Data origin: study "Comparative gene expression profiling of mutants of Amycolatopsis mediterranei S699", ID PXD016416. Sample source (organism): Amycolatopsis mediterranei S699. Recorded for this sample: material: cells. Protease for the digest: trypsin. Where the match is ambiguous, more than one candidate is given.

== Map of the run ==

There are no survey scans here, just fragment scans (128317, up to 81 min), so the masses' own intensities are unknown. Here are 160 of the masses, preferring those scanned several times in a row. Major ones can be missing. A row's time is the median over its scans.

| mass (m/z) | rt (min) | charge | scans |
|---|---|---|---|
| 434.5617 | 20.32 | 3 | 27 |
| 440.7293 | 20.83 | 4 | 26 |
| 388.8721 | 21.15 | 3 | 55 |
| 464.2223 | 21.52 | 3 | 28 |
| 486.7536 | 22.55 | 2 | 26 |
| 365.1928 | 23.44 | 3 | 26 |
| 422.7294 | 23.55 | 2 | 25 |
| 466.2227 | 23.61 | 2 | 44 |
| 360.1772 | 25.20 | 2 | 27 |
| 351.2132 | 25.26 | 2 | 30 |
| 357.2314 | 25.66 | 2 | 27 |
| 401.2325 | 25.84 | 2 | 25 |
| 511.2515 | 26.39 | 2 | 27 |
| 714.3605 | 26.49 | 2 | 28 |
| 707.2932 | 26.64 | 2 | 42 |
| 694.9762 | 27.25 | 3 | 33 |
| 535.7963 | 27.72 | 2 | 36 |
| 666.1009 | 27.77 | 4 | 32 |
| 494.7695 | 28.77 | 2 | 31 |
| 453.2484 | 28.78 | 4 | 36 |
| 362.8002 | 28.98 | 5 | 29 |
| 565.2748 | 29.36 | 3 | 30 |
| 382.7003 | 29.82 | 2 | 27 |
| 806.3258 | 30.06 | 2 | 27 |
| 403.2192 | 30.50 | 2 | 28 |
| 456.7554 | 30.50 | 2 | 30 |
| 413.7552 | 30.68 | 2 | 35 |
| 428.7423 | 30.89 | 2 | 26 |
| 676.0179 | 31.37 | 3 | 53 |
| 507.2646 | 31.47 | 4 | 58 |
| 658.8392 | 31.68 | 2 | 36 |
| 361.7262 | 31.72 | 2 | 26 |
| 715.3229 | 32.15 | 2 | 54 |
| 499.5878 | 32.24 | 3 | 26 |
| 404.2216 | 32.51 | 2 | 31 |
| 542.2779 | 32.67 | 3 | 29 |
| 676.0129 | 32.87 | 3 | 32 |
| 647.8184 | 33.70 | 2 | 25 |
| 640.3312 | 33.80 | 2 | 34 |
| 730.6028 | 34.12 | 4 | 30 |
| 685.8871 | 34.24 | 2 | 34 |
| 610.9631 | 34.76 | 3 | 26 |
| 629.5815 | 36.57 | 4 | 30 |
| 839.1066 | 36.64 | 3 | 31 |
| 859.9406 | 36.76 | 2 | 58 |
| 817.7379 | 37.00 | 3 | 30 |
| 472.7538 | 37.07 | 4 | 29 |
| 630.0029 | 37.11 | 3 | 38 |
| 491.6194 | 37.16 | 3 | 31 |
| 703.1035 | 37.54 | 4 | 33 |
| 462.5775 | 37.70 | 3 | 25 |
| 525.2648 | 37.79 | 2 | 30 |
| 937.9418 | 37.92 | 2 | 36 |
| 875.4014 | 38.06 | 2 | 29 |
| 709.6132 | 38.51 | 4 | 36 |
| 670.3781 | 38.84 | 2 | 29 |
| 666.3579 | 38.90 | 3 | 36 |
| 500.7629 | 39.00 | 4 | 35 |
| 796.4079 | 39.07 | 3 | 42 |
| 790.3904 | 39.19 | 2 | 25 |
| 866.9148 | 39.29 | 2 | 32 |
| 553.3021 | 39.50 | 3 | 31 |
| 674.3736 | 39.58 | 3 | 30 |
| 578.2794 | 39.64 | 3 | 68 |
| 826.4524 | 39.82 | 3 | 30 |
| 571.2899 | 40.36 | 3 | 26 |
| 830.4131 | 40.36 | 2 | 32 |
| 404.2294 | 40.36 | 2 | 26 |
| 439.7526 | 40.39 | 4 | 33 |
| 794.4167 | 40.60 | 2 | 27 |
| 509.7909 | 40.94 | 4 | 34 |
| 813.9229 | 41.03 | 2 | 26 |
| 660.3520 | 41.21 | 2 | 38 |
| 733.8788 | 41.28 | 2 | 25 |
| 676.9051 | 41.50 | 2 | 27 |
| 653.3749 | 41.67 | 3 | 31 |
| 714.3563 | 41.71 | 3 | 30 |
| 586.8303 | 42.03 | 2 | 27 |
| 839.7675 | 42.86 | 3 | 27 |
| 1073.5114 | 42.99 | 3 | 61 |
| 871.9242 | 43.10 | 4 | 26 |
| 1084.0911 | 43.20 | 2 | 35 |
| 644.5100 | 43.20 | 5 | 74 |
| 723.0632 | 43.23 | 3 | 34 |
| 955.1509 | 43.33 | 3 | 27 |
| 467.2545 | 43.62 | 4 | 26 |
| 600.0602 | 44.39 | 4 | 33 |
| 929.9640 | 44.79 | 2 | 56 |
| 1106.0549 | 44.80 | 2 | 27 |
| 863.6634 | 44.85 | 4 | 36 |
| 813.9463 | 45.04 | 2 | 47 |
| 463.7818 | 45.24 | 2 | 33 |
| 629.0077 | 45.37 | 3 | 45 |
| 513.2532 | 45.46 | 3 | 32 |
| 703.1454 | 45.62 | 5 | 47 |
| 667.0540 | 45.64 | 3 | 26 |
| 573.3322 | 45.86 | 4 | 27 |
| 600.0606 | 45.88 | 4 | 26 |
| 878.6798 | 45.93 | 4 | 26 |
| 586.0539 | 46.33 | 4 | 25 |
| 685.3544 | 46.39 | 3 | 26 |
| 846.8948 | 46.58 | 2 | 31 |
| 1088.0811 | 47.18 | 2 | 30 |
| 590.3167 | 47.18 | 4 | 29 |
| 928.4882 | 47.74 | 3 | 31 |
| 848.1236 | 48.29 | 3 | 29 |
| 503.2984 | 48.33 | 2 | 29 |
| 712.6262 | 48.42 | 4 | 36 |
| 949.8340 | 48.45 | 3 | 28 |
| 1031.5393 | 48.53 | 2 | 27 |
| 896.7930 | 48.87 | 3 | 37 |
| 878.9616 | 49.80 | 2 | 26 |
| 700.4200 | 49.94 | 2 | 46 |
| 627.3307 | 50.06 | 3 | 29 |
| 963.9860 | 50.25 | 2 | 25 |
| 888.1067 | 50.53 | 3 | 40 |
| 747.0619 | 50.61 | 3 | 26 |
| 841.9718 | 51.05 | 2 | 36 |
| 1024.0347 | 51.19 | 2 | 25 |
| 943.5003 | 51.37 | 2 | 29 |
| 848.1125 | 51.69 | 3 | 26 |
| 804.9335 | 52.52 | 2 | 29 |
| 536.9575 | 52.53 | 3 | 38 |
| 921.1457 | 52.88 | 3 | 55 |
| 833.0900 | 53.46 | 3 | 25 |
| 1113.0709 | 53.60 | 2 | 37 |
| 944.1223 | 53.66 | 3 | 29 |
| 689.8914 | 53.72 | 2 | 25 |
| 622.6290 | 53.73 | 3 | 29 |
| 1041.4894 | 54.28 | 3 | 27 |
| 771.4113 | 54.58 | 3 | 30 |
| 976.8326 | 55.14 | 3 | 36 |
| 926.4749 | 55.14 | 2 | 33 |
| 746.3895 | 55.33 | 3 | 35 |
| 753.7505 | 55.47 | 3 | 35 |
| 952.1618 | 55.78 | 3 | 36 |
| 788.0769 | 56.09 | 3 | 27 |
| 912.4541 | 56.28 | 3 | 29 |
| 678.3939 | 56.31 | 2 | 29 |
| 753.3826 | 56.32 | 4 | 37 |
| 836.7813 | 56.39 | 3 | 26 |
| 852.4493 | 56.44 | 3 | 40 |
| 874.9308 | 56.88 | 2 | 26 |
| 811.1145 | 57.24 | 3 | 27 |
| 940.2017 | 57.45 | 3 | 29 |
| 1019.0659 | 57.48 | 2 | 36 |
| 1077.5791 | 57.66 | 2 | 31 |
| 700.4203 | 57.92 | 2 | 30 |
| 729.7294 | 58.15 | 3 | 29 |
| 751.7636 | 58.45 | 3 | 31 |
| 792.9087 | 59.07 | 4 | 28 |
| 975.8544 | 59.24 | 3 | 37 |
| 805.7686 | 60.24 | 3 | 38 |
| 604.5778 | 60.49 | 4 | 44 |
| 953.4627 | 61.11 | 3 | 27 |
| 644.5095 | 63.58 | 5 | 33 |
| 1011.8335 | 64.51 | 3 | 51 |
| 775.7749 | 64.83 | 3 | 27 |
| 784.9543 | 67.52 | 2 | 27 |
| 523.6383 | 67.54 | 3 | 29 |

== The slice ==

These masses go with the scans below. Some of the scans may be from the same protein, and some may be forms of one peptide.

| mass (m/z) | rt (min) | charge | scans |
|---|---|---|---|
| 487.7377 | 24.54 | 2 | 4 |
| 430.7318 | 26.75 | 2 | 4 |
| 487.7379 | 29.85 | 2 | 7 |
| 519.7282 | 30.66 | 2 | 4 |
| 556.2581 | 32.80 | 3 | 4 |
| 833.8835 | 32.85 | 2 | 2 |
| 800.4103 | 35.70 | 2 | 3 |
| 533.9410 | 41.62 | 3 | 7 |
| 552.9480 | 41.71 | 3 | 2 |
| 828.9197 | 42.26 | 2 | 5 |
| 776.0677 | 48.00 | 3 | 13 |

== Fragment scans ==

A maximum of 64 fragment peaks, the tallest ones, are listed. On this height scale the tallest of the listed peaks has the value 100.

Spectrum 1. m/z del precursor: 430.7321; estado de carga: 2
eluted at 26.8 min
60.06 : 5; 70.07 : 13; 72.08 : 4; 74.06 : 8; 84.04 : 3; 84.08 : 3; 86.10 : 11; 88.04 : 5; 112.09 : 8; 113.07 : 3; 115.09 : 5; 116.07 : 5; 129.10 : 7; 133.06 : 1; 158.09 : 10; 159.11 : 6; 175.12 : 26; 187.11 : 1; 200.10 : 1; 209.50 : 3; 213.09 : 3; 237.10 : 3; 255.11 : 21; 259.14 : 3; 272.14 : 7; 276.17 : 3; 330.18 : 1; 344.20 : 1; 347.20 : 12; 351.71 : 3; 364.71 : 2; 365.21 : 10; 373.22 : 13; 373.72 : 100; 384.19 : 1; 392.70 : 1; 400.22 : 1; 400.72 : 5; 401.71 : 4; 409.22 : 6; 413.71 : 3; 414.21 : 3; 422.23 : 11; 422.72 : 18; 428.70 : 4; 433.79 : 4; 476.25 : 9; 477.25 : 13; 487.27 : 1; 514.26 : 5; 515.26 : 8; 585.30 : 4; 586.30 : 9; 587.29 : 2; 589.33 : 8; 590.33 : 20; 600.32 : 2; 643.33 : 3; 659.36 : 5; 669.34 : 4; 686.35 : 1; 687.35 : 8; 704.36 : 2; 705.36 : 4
Sequence: DRIEATR (very high, 99%)
Source protein: ESAT-6-like protein (RAM_03685, A0A9R0NRD1)
Ions assigned: y(1) 175.12, b(2)-NH3 255.11, y(6)++ 373.22, y(3) 347.20, imm. L/I 86.10, y(1)-NH3 158.09, y(4) 476.25, y(5) 589.33, imm. T 74.06, imm. R-NH3 112.09, b(2) 272.14, a(1) 88.04, b(4) 514.26, b(5) 585.30, imm. E-H2O 84.04, y(2) 276.17, y(2)-NH3 259.14, y(6)-NH3++ 364.71, y(3)-NH3 330.18, b(6) 686.35

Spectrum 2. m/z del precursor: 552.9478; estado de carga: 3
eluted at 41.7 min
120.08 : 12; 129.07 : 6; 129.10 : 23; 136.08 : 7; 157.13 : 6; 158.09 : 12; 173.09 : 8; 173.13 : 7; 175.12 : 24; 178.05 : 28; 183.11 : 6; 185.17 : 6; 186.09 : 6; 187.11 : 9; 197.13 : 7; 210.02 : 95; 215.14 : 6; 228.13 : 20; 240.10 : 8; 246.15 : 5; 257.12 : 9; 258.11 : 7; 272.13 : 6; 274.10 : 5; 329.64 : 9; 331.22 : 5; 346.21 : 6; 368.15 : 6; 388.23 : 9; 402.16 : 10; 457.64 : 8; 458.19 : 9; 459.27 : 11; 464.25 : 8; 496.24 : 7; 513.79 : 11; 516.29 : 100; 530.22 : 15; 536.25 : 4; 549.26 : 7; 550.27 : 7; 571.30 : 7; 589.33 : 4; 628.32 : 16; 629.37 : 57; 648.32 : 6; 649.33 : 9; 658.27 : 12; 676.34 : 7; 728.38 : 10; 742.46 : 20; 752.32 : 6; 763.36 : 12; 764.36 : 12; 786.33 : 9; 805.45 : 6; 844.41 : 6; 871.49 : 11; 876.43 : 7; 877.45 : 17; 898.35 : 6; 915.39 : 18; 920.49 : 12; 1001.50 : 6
Sequence: (cam)-SEQQQQEILGAVNR (low, 50%); SE(cam)QQQQEILGAVNR (very low, 20%); none of these (very low, 30%)
Source protein: ESAT-6-like protein (RAM_03685, A0A9R0NRD1), if the peptide is right
Ions assigned (first sequence): y(5) 516.29, y(6) 629.37, y(1) 175.12, int GAV 228.13, y(7) 742.46, b(7) 915.39, b(4) 530.22, b(5) 658.27, y(1)-NH3 158.09, y(4) 459.27, y(8) 871.49, b(3) 402.16, y(3) 388.23, b(6) 786.33, b(7)-NH3 898.35, y(2)-NH3 272.13, b(2) 274.10

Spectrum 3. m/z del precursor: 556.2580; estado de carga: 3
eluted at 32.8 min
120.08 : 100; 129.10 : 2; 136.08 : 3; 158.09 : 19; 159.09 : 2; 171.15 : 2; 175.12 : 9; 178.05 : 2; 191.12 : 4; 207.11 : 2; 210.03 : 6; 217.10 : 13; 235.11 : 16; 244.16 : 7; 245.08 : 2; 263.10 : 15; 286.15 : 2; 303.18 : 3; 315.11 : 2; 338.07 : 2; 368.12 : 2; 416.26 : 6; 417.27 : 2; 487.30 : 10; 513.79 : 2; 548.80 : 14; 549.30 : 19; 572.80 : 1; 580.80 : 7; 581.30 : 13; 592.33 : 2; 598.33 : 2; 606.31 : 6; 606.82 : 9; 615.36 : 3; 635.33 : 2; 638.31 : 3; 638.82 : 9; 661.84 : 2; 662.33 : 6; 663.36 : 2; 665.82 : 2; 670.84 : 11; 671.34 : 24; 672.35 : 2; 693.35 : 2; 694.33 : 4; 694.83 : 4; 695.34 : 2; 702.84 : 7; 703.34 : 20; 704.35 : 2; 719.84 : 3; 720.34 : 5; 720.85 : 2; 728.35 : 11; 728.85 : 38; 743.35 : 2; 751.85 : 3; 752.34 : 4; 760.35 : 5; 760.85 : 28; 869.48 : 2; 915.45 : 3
Sequence: FDEDARGM(ox)NQALQR (very high, 99%)
Source protein: ESAT-6-like protein (RAM_03685, A0A9R0NRD1)
Ions assigned: imm. F 120.08, y(10)-CH4SO++ iso1 549.30, a(2) 235.11, b(2) 263.10, y(10)-CH4SO++ 548.80, y(12)-CH4SO++ 670.84, y(13)-CH4SO++ 728.35, y(4) 487.30, y(1) 175.12, y(10)++ 580.80, y(12)++ 702.84, y(3) 416.26, y(11)-CH4SO++ 606.31, y(13)++ 760.35, y(12)-NH3++ iso1 694.83, y(12)-NH3++ 694.33, y(11)++ 638.31, y(5) 615.36, y(2) 303.18, y(2)-NH3 286.15, y(5)-NH3 598.33

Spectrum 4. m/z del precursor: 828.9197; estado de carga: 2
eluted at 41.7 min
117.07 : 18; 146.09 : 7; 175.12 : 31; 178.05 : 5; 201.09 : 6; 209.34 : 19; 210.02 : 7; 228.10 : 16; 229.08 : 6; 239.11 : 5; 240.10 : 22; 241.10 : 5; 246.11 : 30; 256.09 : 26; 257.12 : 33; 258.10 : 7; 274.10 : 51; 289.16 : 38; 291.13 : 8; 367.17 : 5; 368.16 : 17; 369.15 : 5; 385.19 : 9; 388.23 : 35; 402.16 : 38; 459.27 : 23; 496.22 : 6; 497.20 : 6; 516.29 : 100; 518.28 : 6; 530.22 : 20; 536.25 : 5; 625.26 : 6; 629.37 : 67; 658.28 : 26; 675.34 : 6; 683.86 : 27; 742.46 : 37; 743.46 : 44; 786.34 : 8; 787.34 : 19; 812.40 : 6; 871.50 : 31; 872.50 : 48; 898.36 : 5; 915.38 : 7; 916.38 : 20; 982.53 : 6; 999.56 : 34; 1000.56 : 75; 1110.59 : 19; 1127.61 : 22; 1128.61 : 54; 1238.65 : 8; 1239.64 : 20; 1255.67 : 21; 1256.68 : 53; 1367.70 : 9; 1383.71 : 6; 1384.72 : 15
Sequence: (cam)-SEQQQQEILGAVNR (moderate, 65%); SE(cam)QQQQEILGAVNR (very low, 5%); none of these (very low, 30%)
Source protein: ESAT-6-like protein (RAM_03685, A0A9R0NRD1), if the peptide is right
Ions assigned (first sequence): y(5) 516.29, y(6) 629.37, b(2) 274.10, y(2) 289.16, b(3) 402.16, y(7) 742.46, y(3) 388.23, y(9) 999.56, int QQ 257.12, y(1) 175.12, y(8) 871.50, a(2) 246.11, y(12)-NH3++ 683.86, b(2)-H2O 256.09, b(5) 658.28, y(4) 459.27, y(10) 1127.61, y(11) 1255.67, b(4) 530.22, y(10)-NH3 1110.59, a(1) 117.07, int QQQ 385.19, b(6) 786.34, y(11)-NH3 1238.65, b(7) 915.38, y(9)-NH3 982.53, b(7)-NH3 898.36

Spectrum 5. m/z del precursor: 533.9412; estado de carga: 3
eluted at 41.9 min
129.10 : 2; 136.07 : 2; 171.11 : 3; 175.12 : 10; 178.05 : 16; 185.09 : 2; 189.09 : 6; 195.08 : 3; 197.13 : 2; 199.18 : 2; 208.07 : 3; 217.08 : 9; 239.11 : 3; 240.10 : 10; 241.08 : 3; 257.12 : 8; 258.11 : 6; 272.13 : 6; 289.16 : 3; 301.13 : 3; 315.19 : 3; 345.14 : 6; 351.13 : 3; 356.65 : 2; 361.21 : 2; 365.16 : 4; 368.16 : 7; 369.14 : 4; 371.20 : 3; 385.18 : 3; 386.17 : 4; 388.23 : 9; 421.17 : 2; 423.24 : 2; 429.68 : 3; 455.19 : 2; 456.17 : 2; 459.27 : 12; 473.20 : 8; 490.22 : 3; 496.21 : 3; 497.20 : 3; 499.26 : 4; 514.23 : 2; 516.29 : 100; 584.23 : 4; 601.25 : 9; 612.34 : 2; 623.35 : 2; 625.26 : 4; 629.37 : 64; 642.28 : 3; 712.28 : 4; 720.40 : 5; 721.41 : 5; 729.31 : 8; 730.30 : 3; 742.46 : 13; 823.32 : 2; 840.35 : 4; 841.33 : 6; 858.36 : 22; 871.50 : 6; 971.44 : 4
Sequence: SEQQQQEILGAVNR (very high, 99%)
Source protein: ESAT-6-like protein (RAM_03685, A0A9R0NRD1)
Ions assigned: y(5) 516.29, y(6) 629.37, b(7) 858.36, y(7) 742.46, y(4) 459.27, y(1) 175.12, int EQ-H2O 240.10, b(2) 217.08, b(5) 601.25, y(3) 388.23, int QQ 257.12, b(4) 473.20, b(6) 729.31, int EQQ-H2O 368.16, a(2) 189.09, y(2)-NH3 272.13, y(8) 871.50, b(3) 345.14, int EQ 258.11, b(7)-NH3 841.33, b(7)-H2O 840.35, int EQQ 386.17, y(5)-NH3 499.26, b(8) 971.44, b(6)-NH3 712.28, b(5)-NH3 584.23, int QQQ 385.18, y(6)++ 315.19, y(2) 289.16, int LG 171.11, y(6)-NH3 612.34, b(4)-NH3 456.17, int EQQQ 514.23, b(4)-H2O 455.19

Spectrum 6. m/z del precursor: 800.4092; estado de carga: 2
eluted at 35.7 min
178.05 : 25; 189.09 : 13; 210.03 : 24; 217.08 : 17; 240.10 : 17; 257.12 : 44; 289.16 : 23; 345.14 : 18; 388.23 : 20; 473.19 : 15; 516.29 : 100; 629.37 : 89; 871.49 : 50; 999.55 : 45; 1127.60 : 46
The same neutral mass as scan 5, in a different charge state, but 6 min earlier. Recurring here: that scan's b(2), b(3), b(4), y(2), y(3), y(5), y(6) and y(8).
Sequence: SEQQQQEILGAVNR (very high, 99%)
Source protein: ESAT-6-like protein (RAM_03685, A0A9R0NRD1)
Ions assigned: y(5) 516.29, y(6) 629.37, y(8) 871.49, y(10) 1127.60, y(9) 999.55, int QQ 257.12, y(2) 289.16, y(3) 388.23, b(3) 345.14, b(2) 217.08, b(4) 473.19, a(2) 189.09

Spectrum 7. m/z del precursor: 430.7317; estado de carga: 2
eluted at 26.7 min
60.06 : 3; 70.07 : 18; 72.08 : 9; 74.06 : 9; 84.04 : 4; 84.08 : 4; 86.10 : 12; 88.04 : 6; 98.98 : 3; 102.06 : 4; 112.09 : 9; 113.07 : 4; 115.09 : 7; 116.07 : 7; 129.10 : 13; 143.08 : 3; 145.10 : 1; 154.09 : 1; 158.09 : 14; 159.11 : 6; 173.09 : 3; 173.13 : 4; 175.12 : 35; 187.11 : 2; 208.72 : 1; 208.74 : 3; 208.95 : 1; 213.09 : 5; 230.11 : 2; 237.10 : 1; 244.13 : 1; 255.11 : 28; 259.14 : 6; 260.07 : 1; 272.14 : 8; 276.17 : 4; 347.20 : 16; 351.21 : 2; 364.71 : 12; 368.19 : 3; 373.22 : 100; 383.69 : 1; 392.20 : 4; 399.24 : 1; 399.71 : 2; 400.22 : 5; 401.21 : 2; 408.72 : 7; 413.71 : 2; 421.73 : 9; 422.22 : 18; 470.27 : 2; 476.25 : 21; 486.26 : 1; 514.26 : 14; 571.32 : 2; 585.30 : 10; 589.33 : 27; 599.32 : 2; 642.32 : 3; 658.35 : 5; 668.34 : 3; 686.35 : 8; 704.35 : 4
Same precursor as scan 1 and at about the same time. The peaks in common include scan 1's b(5), b(6), y(1), y(2), y(3), y(4), y(5) and y(6)++.
Sequence: DRIEATR (very high, 99%)
Source protein: ESAT-6-like protein (RAM_03685, A0A9R0NRD1)
Ions assigned: y(6)++ 373.22, y(1) 175.12, b(2)-NH3 255.11, y(5) 589.33, y(4) 476.25, precursor-NH3++ 422.22, y(3) 347.20, b(4) 514.26, y(1)-NH3 158.09, imm. L/I 86.10, y(6)-NH3++ 364.71, b(5) 585.30, imm. R-NH3 112.09, imm. T 74.06, precursor-H2O++ 421.73, b(6) 686.35, b(2) 272.14, a(1) 88.04, y(2)-NH3 259.14, imm. E 102.06, imm. E-H2O 84.04, y(2) 276.17, int AT 173.09, b(3)-NH3 368.19, b(6)-H2O 668.34, y(5)-H2O 571.32, int RIEA 470.27, y(4)-NH3++ 230.11, int RIE 399.24, a(4) 486.26, int AT-CO 145.10

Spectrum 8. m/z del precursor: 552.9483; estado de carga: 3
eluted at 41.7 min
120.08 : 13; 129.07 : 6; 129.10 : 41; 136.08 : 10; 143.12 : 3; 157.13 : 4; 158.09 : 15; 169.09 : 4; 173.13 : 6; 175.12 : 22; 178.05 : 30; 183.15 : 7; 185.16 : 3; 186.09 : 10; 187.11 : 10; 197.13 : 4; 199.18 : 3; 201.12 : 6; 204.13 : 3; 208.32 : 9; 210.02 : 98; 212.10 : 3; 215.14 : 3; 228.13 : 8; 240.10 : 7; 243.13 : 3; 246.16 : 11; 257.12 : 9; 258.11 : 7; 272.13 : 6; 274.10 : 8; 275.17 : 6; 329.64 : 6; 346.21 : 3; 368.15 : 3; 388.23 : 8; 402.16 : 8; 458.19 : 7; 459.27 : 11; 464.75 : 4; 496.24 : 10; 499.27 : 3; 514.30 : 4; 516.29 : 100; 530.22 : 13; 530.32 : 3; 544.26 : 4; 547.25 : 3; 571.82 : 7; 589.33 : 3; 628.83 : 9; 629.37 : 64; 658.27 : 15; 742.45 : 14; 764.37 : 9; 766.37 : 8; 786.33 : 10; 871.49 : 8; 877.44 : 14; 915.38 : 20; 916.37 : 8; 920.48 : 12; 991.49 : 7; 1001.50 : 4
Relative to scan 6, the neutral mass is about 57.02 Da heavier. The peaks in common include that scan's y(3), y(5), y(6) and y(8). Shifted by that mass: scan 6's b(2) to 274.10, b(3) to 402.16, b(4) to 530.22.
Sequence: (cam)-SEQQQQEILGAVNR (low, 60%); SE(cam)QQQQEILGAVNR (very low, 15%); none of these (very low, 25%)
Source protein: ESAT-6-like protein (RAM_03685, A0A9R0NRD1), if the peptide is right
Ions assigned (first sequence): y(5) 516.29, y(6) 629.37, y(1) 175.12, b(7) 915.38, y(1)-NH3 158.09, b(5) 658.27, y(7) 742.45, b(4) 530.22, y(4) 459.27, b(6) 786.33, int QQ 257.12, int GAV 228.13, y(8) 871.49, b(2) 274.10, b(3) 402.16, y(3) 388.23, int EQ-H2O 240.10, int EQ 258.11, int GA 129.07, y(2)-NH3 272.13, int EI-CO 215.14, y(5)-NH3 499.27, int EI 243.13

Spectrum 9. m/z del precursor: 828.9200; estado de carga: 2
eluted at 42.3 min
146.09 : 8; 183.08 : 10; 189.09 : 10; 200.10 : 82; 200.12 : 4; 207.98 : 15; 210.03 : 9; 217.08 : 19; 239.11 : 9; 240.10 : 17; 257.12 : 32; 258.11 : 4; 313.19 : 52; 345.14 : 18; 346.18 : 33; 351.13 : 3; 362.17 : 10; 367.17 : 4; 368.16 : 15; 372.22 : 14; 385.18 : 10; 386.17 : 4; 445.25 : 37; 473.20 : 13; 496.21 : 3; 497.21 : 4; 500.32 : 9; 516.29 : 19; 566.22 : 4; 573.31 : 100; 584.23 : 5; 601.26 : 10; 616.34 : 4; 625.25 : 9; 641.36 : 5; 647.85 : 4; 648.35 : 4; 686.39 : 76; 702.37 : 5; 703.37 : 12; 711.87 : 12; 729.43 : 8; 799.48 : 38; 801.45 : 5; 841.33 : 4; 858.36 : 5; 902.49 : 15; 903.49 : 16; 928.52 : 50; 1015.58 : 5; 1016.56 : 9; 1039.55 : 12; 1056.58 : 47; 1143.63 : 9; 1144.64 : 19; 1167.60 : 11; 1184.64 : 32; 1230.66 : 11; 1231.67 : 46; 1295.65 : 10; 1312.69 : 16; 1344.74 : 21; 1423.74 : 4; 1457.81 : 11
Sequence: unidentified

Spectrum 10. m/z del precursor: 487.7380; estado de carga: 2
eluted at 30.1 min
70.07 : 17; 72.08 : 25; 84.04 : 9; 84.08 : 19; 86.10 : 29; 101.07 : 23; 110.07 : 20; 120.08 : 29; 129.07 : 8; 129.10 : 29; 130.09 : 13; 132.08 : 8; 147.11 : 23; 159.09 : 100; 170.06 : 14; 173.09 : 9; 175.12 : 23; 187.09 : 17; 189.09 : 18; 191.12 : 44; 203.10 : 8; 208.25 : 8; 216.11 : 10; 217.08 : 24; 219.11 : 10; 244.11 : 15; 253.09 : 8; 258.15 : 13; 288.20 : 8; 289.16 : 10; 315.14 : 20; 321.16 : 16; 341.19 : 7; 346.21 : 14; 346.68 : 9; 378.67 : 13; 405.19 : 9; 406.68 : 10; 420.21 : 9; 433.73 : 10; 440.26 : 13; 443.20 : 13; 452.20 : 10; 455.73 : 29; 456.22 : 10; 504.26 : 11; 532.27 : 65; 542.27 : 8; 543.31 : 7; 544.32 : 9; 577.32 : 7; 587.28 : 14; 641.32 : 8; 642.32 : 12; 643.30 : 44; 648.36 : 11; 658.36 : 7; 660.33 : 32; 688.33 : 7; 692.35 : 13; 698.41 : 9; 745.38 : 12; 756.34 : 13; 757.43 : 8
Sequence: AGWQGEAQK (very high, 99%)
Source protein: ESAT-6-like protein (RAM_03685, A0A9R0NRD1)
Ions assigned: imm. W 159.09, y(5) 532.27, y(6)-NH3 643.30, y(6) 660.33, y(1)-H2O 129.10, y(1) 147.11, a(2) 101.07, b(3) 315.14, imm. K-NH3 84.08, y(3) 346.21, b(4) 443.20, y(2)-NH3 258.15, y(1)-NH3 130.09, y(6)-H2O 642.32, imm. E-H2O 84.04, b(2) 129.07

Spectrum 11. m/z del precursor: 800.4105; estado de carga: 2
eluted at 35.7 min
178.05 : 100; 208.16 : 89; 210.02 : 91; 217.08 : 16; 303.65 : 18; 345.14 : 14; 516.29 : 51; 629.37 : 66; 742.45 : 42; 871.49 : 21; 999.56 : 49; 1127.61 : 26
Same precursor as scan 6 and at about the same time. The peaks in common include scan 6's b(2), b(3), y(5), y(6), y(8), y(9) and y(10).
Sequence: SEQQQQEILGAVNR (very high, 99%)
Source protein: ESAT-6-like protein (RAM_03685, A0A9R0NRD1)
Ions assigned: y(6) 629.37, y(5) 516.29, y(9) 999.56, y(7) 742.45, y(10) 1127.61, y(8) 871.49, b(2) 217.08, b(3) 345.14

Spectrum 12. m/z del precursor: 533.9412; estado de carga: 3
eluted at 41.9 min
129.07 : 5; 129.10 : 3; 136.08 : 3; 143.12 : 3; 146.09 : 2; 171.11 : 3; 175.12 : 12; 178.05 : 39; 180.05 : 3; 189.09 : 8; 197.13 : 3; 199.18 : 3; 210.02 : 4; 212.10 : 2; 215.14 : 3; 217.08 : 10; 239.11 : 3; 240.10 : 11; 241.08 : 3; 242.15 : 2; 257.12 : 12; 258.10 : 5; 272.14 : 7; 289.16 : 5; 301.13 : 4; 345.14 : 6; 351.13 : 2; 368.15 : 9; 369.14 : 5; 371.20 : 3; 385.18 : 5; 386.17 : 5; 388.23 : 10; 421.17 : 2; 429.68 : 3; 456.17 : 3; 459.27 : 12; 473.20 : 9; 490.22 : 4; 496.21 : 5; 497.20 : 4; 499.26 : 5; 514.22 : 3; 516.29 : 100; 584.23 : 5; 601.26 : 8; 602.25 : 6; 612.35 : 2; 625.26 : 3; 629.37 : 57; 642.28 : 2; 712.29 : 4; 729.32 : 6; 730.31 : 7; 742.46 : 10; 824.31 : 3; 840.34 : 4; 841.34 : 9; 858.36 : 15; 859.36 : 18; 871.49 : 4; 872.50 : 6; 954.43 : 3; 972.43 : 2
The same precursor as scan 5 and at about the same time. Shared peaks include scan 5's y(1), y(2), y(3), y(4), y(5), y(6), y(7) and y(8).
Sequence: SEQQQQEILGAVNR (very high, 99%)
Source protein: ESAT-6-like protein (RAM_03685, A0A9R0NRD1)
Ions assigned: y(5) 516.29, y(6) 629.37, b(7) 858.36, y(4) 459.27, y(1) 175.12, int QQ 257.12, y(7) 742.46, y(3) 388.23, b(2) 217.08, b(7)-NH3 841.34, int EQQ-H2O 368.15, b(4) 473.20, a(2) 189.09, b(5) 601.26, y(2)-NH3 272.14, b(3) 345.14, b(6) 729.32, int GA 129.07, y(2) 289.16, int QQQ 385.18, y(5)-NH3 499.26, b(5)-NH3 584.23, int EQQ 386.17, b(7)-H2O 840.34, y(8) 871.49, b(6)-NH3 712.29, int EQQQ 514.22, b(4)-NH3 456.17, int LG 171.11, int LG-CO 143.12, int LGA 242.15, y(6)-NH3 612.35

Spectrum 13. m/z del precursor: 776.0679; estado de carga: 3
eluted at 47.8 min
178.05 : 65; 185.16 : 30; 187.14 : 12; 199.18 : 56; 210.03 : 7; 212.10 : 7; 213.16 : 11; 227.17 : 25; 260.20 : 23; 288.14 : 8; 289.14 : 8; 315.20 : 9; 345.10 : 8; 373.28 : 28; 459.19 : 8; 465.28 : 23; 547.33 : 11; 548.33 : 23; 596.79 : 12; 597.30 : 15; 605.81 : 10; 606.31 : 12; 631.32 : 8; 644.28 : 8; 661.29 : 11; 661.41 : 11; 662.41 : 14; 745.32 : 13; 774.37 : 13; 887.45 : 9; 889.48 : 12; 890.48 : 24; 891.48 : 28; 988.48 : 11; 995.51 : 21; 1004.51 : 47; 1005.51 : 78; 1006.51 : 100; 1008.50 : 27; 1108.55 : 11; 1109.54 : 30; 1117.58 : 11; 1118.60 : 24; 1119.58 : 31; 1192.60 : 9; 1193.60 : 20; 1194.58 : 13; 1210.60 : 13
Sequence: none found

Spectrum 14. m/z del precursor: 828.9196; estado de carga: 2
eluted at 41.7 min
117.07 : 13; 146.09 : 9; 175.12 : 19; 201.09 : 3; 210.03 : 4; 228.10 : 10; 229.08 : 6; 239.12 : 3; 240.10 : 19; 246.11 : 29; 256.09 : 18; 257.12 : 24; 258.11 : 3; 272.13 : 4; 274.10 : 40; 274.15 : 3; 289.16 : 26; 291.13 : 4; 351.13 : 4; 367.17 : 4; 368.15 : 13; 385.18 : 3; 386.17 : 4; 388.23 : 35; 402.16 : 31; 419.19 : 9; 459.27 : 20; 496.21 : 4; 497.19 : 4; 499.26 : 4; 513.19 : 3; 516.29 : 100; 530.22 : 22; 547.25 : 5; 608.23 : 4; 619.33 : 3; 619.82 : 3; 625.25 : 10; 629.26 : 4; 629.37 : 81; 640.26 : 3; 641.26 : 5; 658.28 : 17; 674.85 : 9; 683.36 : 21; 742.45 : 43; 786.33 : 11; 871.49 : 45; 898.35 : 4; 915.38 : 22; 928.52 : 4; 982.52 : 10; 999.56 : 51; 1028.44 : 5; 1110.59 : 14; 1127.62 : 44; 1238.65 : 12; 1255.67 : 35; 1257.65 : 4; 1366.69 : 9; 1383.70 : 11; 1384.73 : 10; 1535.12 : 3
Compared with scan 11, this peptide measures about 57.02 Da heavier. Recurring here: that scan's y(5), y(6), y(7), y(8), y(9) and y(10). Moved by the same mass: scan 11's b(2) to 274.10, b(3) to 402.16.
Sequence: (cam)-SEQQQQEILGAVNR (low, 50%); SE(cam)QQQQEILGAVNR (very low, 20%); none of these (very low, 30%)
Source protein: ESAT-6-like protein (RAM_03685, A0A9R0NRD1), if the peptide is right
Ions assigned (first sequence): y(5) 516.29, y(6) 629.37, y(9) 999.56, y(8) 871.49, y(10) 1127.62, y(7) 742.45, b(2) 274.10, y(3) 388.23, y(11) 1255.67, b(3) 402.16, a(2) 246.11, y(2) 289.16, int QQ 257.12, b(7) 915.38, b(4) 530.22, y(12)-H2O++ 683.36, y(4) 459.27, int EQ-H2O 240.10, y(1) 175.12, b(2)-H2O 256.09, b(5) 658.28, y(10)-NH3 1110.59, a(1) 117.07, y(11)-NH3 1238.65, b(6) 786.33, y(9)-NH3 982.52, y(12)-NH3 1366.69, b(5)-NH3 641.26, y(2)-NH3 272.13, b(7)-NH3 898.35, y(5)-NH3 499.26, b(4)-NH3 513.19, y(11)-H2O++ 619.33, int QQQ 385.18, y(11)-NH3++ 619.82, int EQ 258.11

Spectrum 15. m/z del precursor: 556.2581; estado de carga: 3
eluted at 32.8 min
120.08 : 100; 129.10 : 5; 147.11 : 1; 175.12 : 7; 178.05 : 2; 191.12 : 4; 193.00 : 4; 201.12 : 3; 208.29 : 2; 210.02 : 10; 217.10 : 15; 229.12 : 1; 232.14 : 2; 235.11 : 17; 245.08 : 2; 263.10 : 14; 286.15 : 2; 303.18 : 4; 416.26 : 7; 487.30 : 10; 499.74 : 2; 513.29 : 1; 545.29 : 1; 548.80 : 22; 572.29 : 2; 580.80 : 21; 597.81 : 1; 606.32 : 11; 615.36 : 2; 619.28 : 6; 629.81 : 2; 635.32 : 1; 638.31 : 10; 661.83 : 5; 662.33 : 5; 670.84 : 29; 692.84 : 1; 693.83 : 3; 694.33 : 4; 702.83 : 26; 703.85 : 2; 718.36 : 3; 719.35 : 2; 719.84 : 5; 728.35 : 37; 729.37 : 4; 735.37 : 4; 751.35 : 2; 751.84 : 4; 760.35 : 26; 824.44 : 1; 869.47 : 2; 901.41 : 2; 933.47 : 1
The same precursor as scan 3 and at about the same time. Recurring here: that scan's y(1), y(2), y(3), y(4), y(10)++, y(11)++, y(12)++ and y(13)++.
Sequence: FDEDARGM(ox)NQALQR (very high, 99%)
Source protein: ESAT-6-like protein (RAM_03685, A0A9R0NRD1)
Ions assigned: imm. F 120.08, y(13)-CH4SO++ 728.35, y(12)-CH4SO++ 670.84, y(13)++ 760.35, y(12)++ 702.83, y(10)-CH4SO++ 548.80, y(10)++ 580.80, a(2) 235.11, b(2) 263.10, y(11)-CH4SO++ 606.32, y(4) 487.30, y(11)++ 638.31, y(1) 175.12, y(3) 416.26, y(2) 303.18, y(12)-NH3++ 694.33, y(13)-NH3++ 751.84, y(12)-H2O++ 693.83, int DE 245.08, y(2)-NH3 286.15, y(13)-H2O++ 751.35

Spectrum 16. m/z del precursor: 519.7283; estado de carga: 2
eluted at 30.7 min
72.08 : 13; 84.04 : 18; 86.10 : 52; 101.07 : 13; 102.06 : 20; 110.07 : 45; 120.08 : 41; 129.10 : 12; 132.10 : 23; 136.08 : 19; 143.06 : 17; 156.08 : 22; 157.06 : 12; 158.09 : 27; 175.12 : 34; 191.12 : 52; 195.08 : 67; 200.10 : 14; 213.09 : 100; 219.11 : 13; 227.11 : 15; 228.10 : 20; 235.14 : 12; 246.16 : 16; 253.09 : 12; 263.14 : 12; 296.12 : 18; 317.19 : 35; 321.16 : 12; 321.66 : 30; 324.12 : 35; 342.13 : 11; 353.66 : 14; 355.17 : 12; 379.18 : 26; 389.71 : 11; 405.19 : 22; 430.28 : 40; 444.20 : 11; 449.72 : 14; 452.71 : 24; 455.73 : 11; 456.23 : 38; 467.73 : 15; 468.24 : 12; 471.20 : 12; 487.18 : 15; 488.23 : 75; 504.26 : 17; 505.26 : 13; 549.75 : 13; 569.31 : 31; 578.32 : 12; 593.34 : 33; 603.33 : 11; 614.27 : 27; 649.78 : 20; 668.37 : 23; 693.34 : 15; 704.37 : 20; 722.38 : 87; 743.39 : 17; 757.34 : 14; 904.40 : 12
Sequence: AFDHVM(ox)M(ox)R (high, 90%)
Source protein: ESAT-6-like protein (RAM_03685, A0A9R0NRD1)
Ions assigned: a(2) 191.12, imm. H 110.07, imm. F 120.08, y(1) 175.12, y(3)-CH4SO 405.19, y(4)-CH4SO 504.26, imm. V 72.08, b(2) 219.11, b(4) 471.20

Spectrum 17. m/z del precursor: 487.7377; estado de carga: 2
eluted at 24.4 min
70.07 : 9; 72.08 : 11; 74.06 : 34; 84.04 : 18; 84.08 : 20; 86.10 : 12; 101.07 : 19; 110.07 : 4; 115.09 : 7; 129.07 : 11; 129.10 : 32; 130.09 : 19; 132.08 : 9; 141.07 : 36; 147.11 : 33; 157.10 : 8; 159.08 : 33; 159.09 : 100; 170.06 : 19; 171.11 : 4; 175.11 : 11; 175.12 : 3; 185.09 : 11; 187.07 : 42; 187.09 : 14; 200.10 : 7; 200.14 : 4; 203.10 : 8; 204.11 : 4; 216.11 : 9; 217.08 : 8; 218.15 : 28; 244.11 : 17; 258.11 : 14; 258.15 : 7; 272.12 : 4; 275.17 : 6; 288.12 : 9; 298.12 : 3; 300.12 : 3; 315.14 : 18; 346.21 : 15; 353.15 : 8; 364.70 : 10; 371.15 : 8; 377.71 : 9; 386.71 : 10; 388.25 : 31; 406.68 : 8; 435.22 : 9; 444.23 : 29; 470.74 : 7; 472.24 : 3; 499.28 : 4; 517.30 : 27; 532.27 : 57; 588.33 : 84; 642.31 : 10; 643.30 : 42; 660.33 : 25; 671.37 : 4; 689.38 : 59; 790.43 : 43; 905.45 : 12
Same precursor as scan 10, but 6 min earlier. The peaks in common include that scan's b(2), b(3), y(1), y(3), y(5) and y(6).
Sequence: AGWQGEAQK (very high, 99%)
Source protein: ESAT-6-like protein (RAM_03685, A0A9R0NRD1)
Ions assigned: imm. W 159.09, y(5) 532.27, y(6)-NH3 643.30, y(1) 147.11, y(1)-H2O 129.10, y(6) 660.33, imm. K-NH3 84.08, y(1)-NH3 130.09, a(2) 101.07, b(3) 315.14, imm. E-H2O 84.04, y(3) 346.21, int GEA 258.11, b(2) 129.07, y(6)-H2O 642.31, y(2)-NH3 258.15, y(2) 275.17

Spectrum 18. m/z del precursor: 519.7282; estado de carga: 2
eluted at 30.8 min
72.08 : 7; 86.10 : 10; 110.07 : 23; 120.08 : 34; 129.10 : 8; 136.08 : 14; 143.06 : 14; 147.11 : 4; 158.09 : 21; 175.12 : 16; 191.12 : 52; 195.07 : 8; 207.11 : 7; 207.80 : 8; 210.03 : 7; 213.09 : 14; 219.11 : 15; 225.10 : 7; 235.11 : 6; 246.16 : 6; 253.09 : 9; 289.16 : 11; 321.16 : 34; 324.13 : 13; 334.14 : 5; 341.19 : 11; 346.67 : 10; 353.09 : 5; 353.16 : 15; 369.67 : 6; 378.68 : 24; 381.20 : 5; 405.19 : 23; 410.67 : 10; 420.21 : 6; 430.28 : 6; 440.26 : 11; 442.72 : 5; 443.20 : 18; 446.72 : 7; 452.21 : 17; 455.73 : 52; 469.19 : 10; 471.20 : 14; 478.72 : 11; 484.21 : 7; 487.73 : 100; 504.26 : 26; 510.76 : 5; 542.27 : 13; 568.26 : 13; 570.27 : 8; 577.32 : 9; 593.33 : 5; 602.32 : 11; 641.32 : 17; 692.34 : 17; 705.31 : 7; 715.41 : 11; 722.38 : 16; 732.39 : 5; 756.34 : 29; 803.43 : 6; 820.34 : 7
The same precursor as scan 16 and at about the same time. Recurring here: that scan's b(2), b(4) and y(1).
Sequence: AFDHVM(ox)M(ox)R (very high, 99%)
Source protein: ESAT-6-like protein (RAM_03685, A0A9R0NRD1)
Ions assigned: precursor-CH4SO++ 487.73, a(2) 191.12, imm. F 120.08, y(5)-CH4SO++ 321.16, y(6)-CH4SO 756.34, y(4)-CH4SO 504.26, y(6)-CH4SO++ 378.68, imm. H 110.07, y(3)-CH4SO 405.19, a(4) 443.20, y(5)-CH4SO 641.32, y(7)-CH4SO++ 452.21, y(1) 175.12, b(2) 219.11, y(5)++ 353.16, b(4) 471.20, y(4) 568.26, a(5) 542.27, y(6)++ 410.67, y(3) 469.19, b(5) 570.27, y(5) 705.31, imm. V 72.08, y(7)++ 484.21, y(6) 820.34, b(3) 334.14

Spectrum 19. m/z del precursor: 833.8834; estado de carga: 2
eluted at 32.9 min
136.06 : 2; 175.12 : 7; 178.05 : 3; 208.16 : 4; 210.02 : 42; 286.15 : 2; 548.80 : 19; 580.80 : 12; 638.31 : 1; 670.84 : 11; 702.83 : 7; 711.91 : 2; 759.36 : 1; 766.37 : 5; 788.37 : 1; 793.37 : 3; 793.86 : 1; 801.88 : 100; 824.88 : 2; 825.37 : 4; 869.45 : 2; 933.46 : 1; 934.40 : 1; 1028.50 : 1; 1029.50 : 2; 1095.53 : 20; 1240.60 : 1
The same neutral mass as scan 3, in a different charge state and at about the same time. Recurring here: that scan's y(1), y(10)++, y(11)++ and y(12)++.
Sequence: FDEDARGM(ox)NQALQR (high, 90%)
Source protein: ESAT-6-like protein (RAM_03685, A0A9R0NRD1)
Ions assigned: precursor-CH4SO++ 801.88, y(10)-CH4SO++ 548.80, y(10)++ 580.80, y(12)-CH4SO++ 670.84, y(1) 175.12, y(12)++ 702.83, precursor-NH3++ 825.37, y(8)-CH4SO 869.45, precursor-H2O++ 824.88, y(2)-NH3 286.15, y(11)++ 638.31, y(8) 933.46

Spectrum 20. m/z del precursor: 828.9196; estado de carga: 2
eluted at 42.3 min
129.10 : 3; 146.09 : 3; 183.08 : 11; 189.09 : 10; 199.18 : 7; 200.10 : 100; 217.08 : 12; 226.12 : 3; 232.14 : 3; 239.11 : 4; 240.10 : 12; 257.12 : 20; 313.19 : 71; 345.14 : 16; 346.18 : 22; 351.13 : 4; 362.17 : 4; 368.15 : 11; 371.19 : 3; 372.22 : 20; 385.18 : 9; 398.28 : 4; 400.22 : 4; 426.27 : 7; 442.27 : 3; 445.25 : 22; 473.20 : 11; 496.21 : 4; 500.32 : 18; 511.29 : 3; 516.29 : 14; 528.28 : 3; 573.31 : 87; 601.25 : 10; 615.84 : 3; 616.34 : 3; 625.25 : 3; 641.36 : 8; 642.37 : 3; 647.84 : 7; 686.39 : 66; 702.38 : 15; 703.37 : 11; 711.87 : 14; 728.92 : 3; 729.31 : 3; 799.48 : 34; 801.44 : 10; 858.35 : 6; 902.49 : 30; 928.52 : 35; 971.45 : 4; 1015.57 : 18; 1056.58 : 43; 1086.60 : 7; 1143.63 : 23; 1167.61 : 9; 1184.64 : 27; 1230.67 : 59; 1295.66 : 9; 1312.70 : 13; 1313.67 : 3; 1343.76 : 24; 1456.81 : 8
Sequence: none found

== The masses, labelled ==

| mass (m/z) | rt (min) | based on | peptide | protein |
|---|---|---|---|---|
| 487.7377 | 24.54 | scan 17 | AGWQGEAQK | ESAT-6-like protein (A0A9R0NRD1) |
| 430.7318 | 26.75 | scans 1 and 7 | DRIEATR | ESAT-6-like protein (A0A9R0NRD1) |
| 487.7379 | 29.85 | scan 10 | AGWQGEAQK | ESAT-6-like protein (A0A9R0NRD1) |
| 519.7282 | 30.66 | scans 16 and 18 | AFDHVM(ox)M(ox)R | ESAT-6-like protein (A0A9R0NRD1) |
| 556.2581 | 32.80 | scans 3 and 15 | FDEDARGM(ox)NQALQR | ESAT-6-like protein (A0A9R0NRD1) |
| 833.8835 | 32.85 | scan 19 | FDEDARGM(ox)NQALQR | ESAT-6-like protein (A0A9R0NRD1) |
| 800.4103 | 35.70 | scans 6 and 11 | SEQQQQEILGAVNR | ESAT-6-like protein (A0A9R0NRD1) |
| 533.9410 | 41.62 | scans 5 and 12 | SEQQQQEILGAVNR | ESAT-6-like protein (A0A9R0NRD1) |
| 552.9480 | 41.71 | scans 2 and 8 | (cam)-SEQQQQEILGAVNR (uncertain) | ESAT-6-like protein (A0A9R0NRD1), if the peptide is right |
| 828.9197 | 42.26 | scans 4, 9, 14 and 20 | (cam)-SEQQQQEILGAVNR (uncertain) | ESAT-6-like protein (A0A9R0NRD1), if the peptide is right |
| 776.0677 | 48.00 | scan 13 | no label | - |

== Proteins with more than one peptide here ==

- Scans 1, 3, 5, 6, 7, 10, 11, 12, 15, 16, 17, 18 and 19: 5 peptides of ESAT-6-like protein (RAM_03685, A0A9R0NRD1). These scans cover residues 10-47 and 62-75 of its 81 residues. Scans 2, 4, 8 and 14 may belong here too.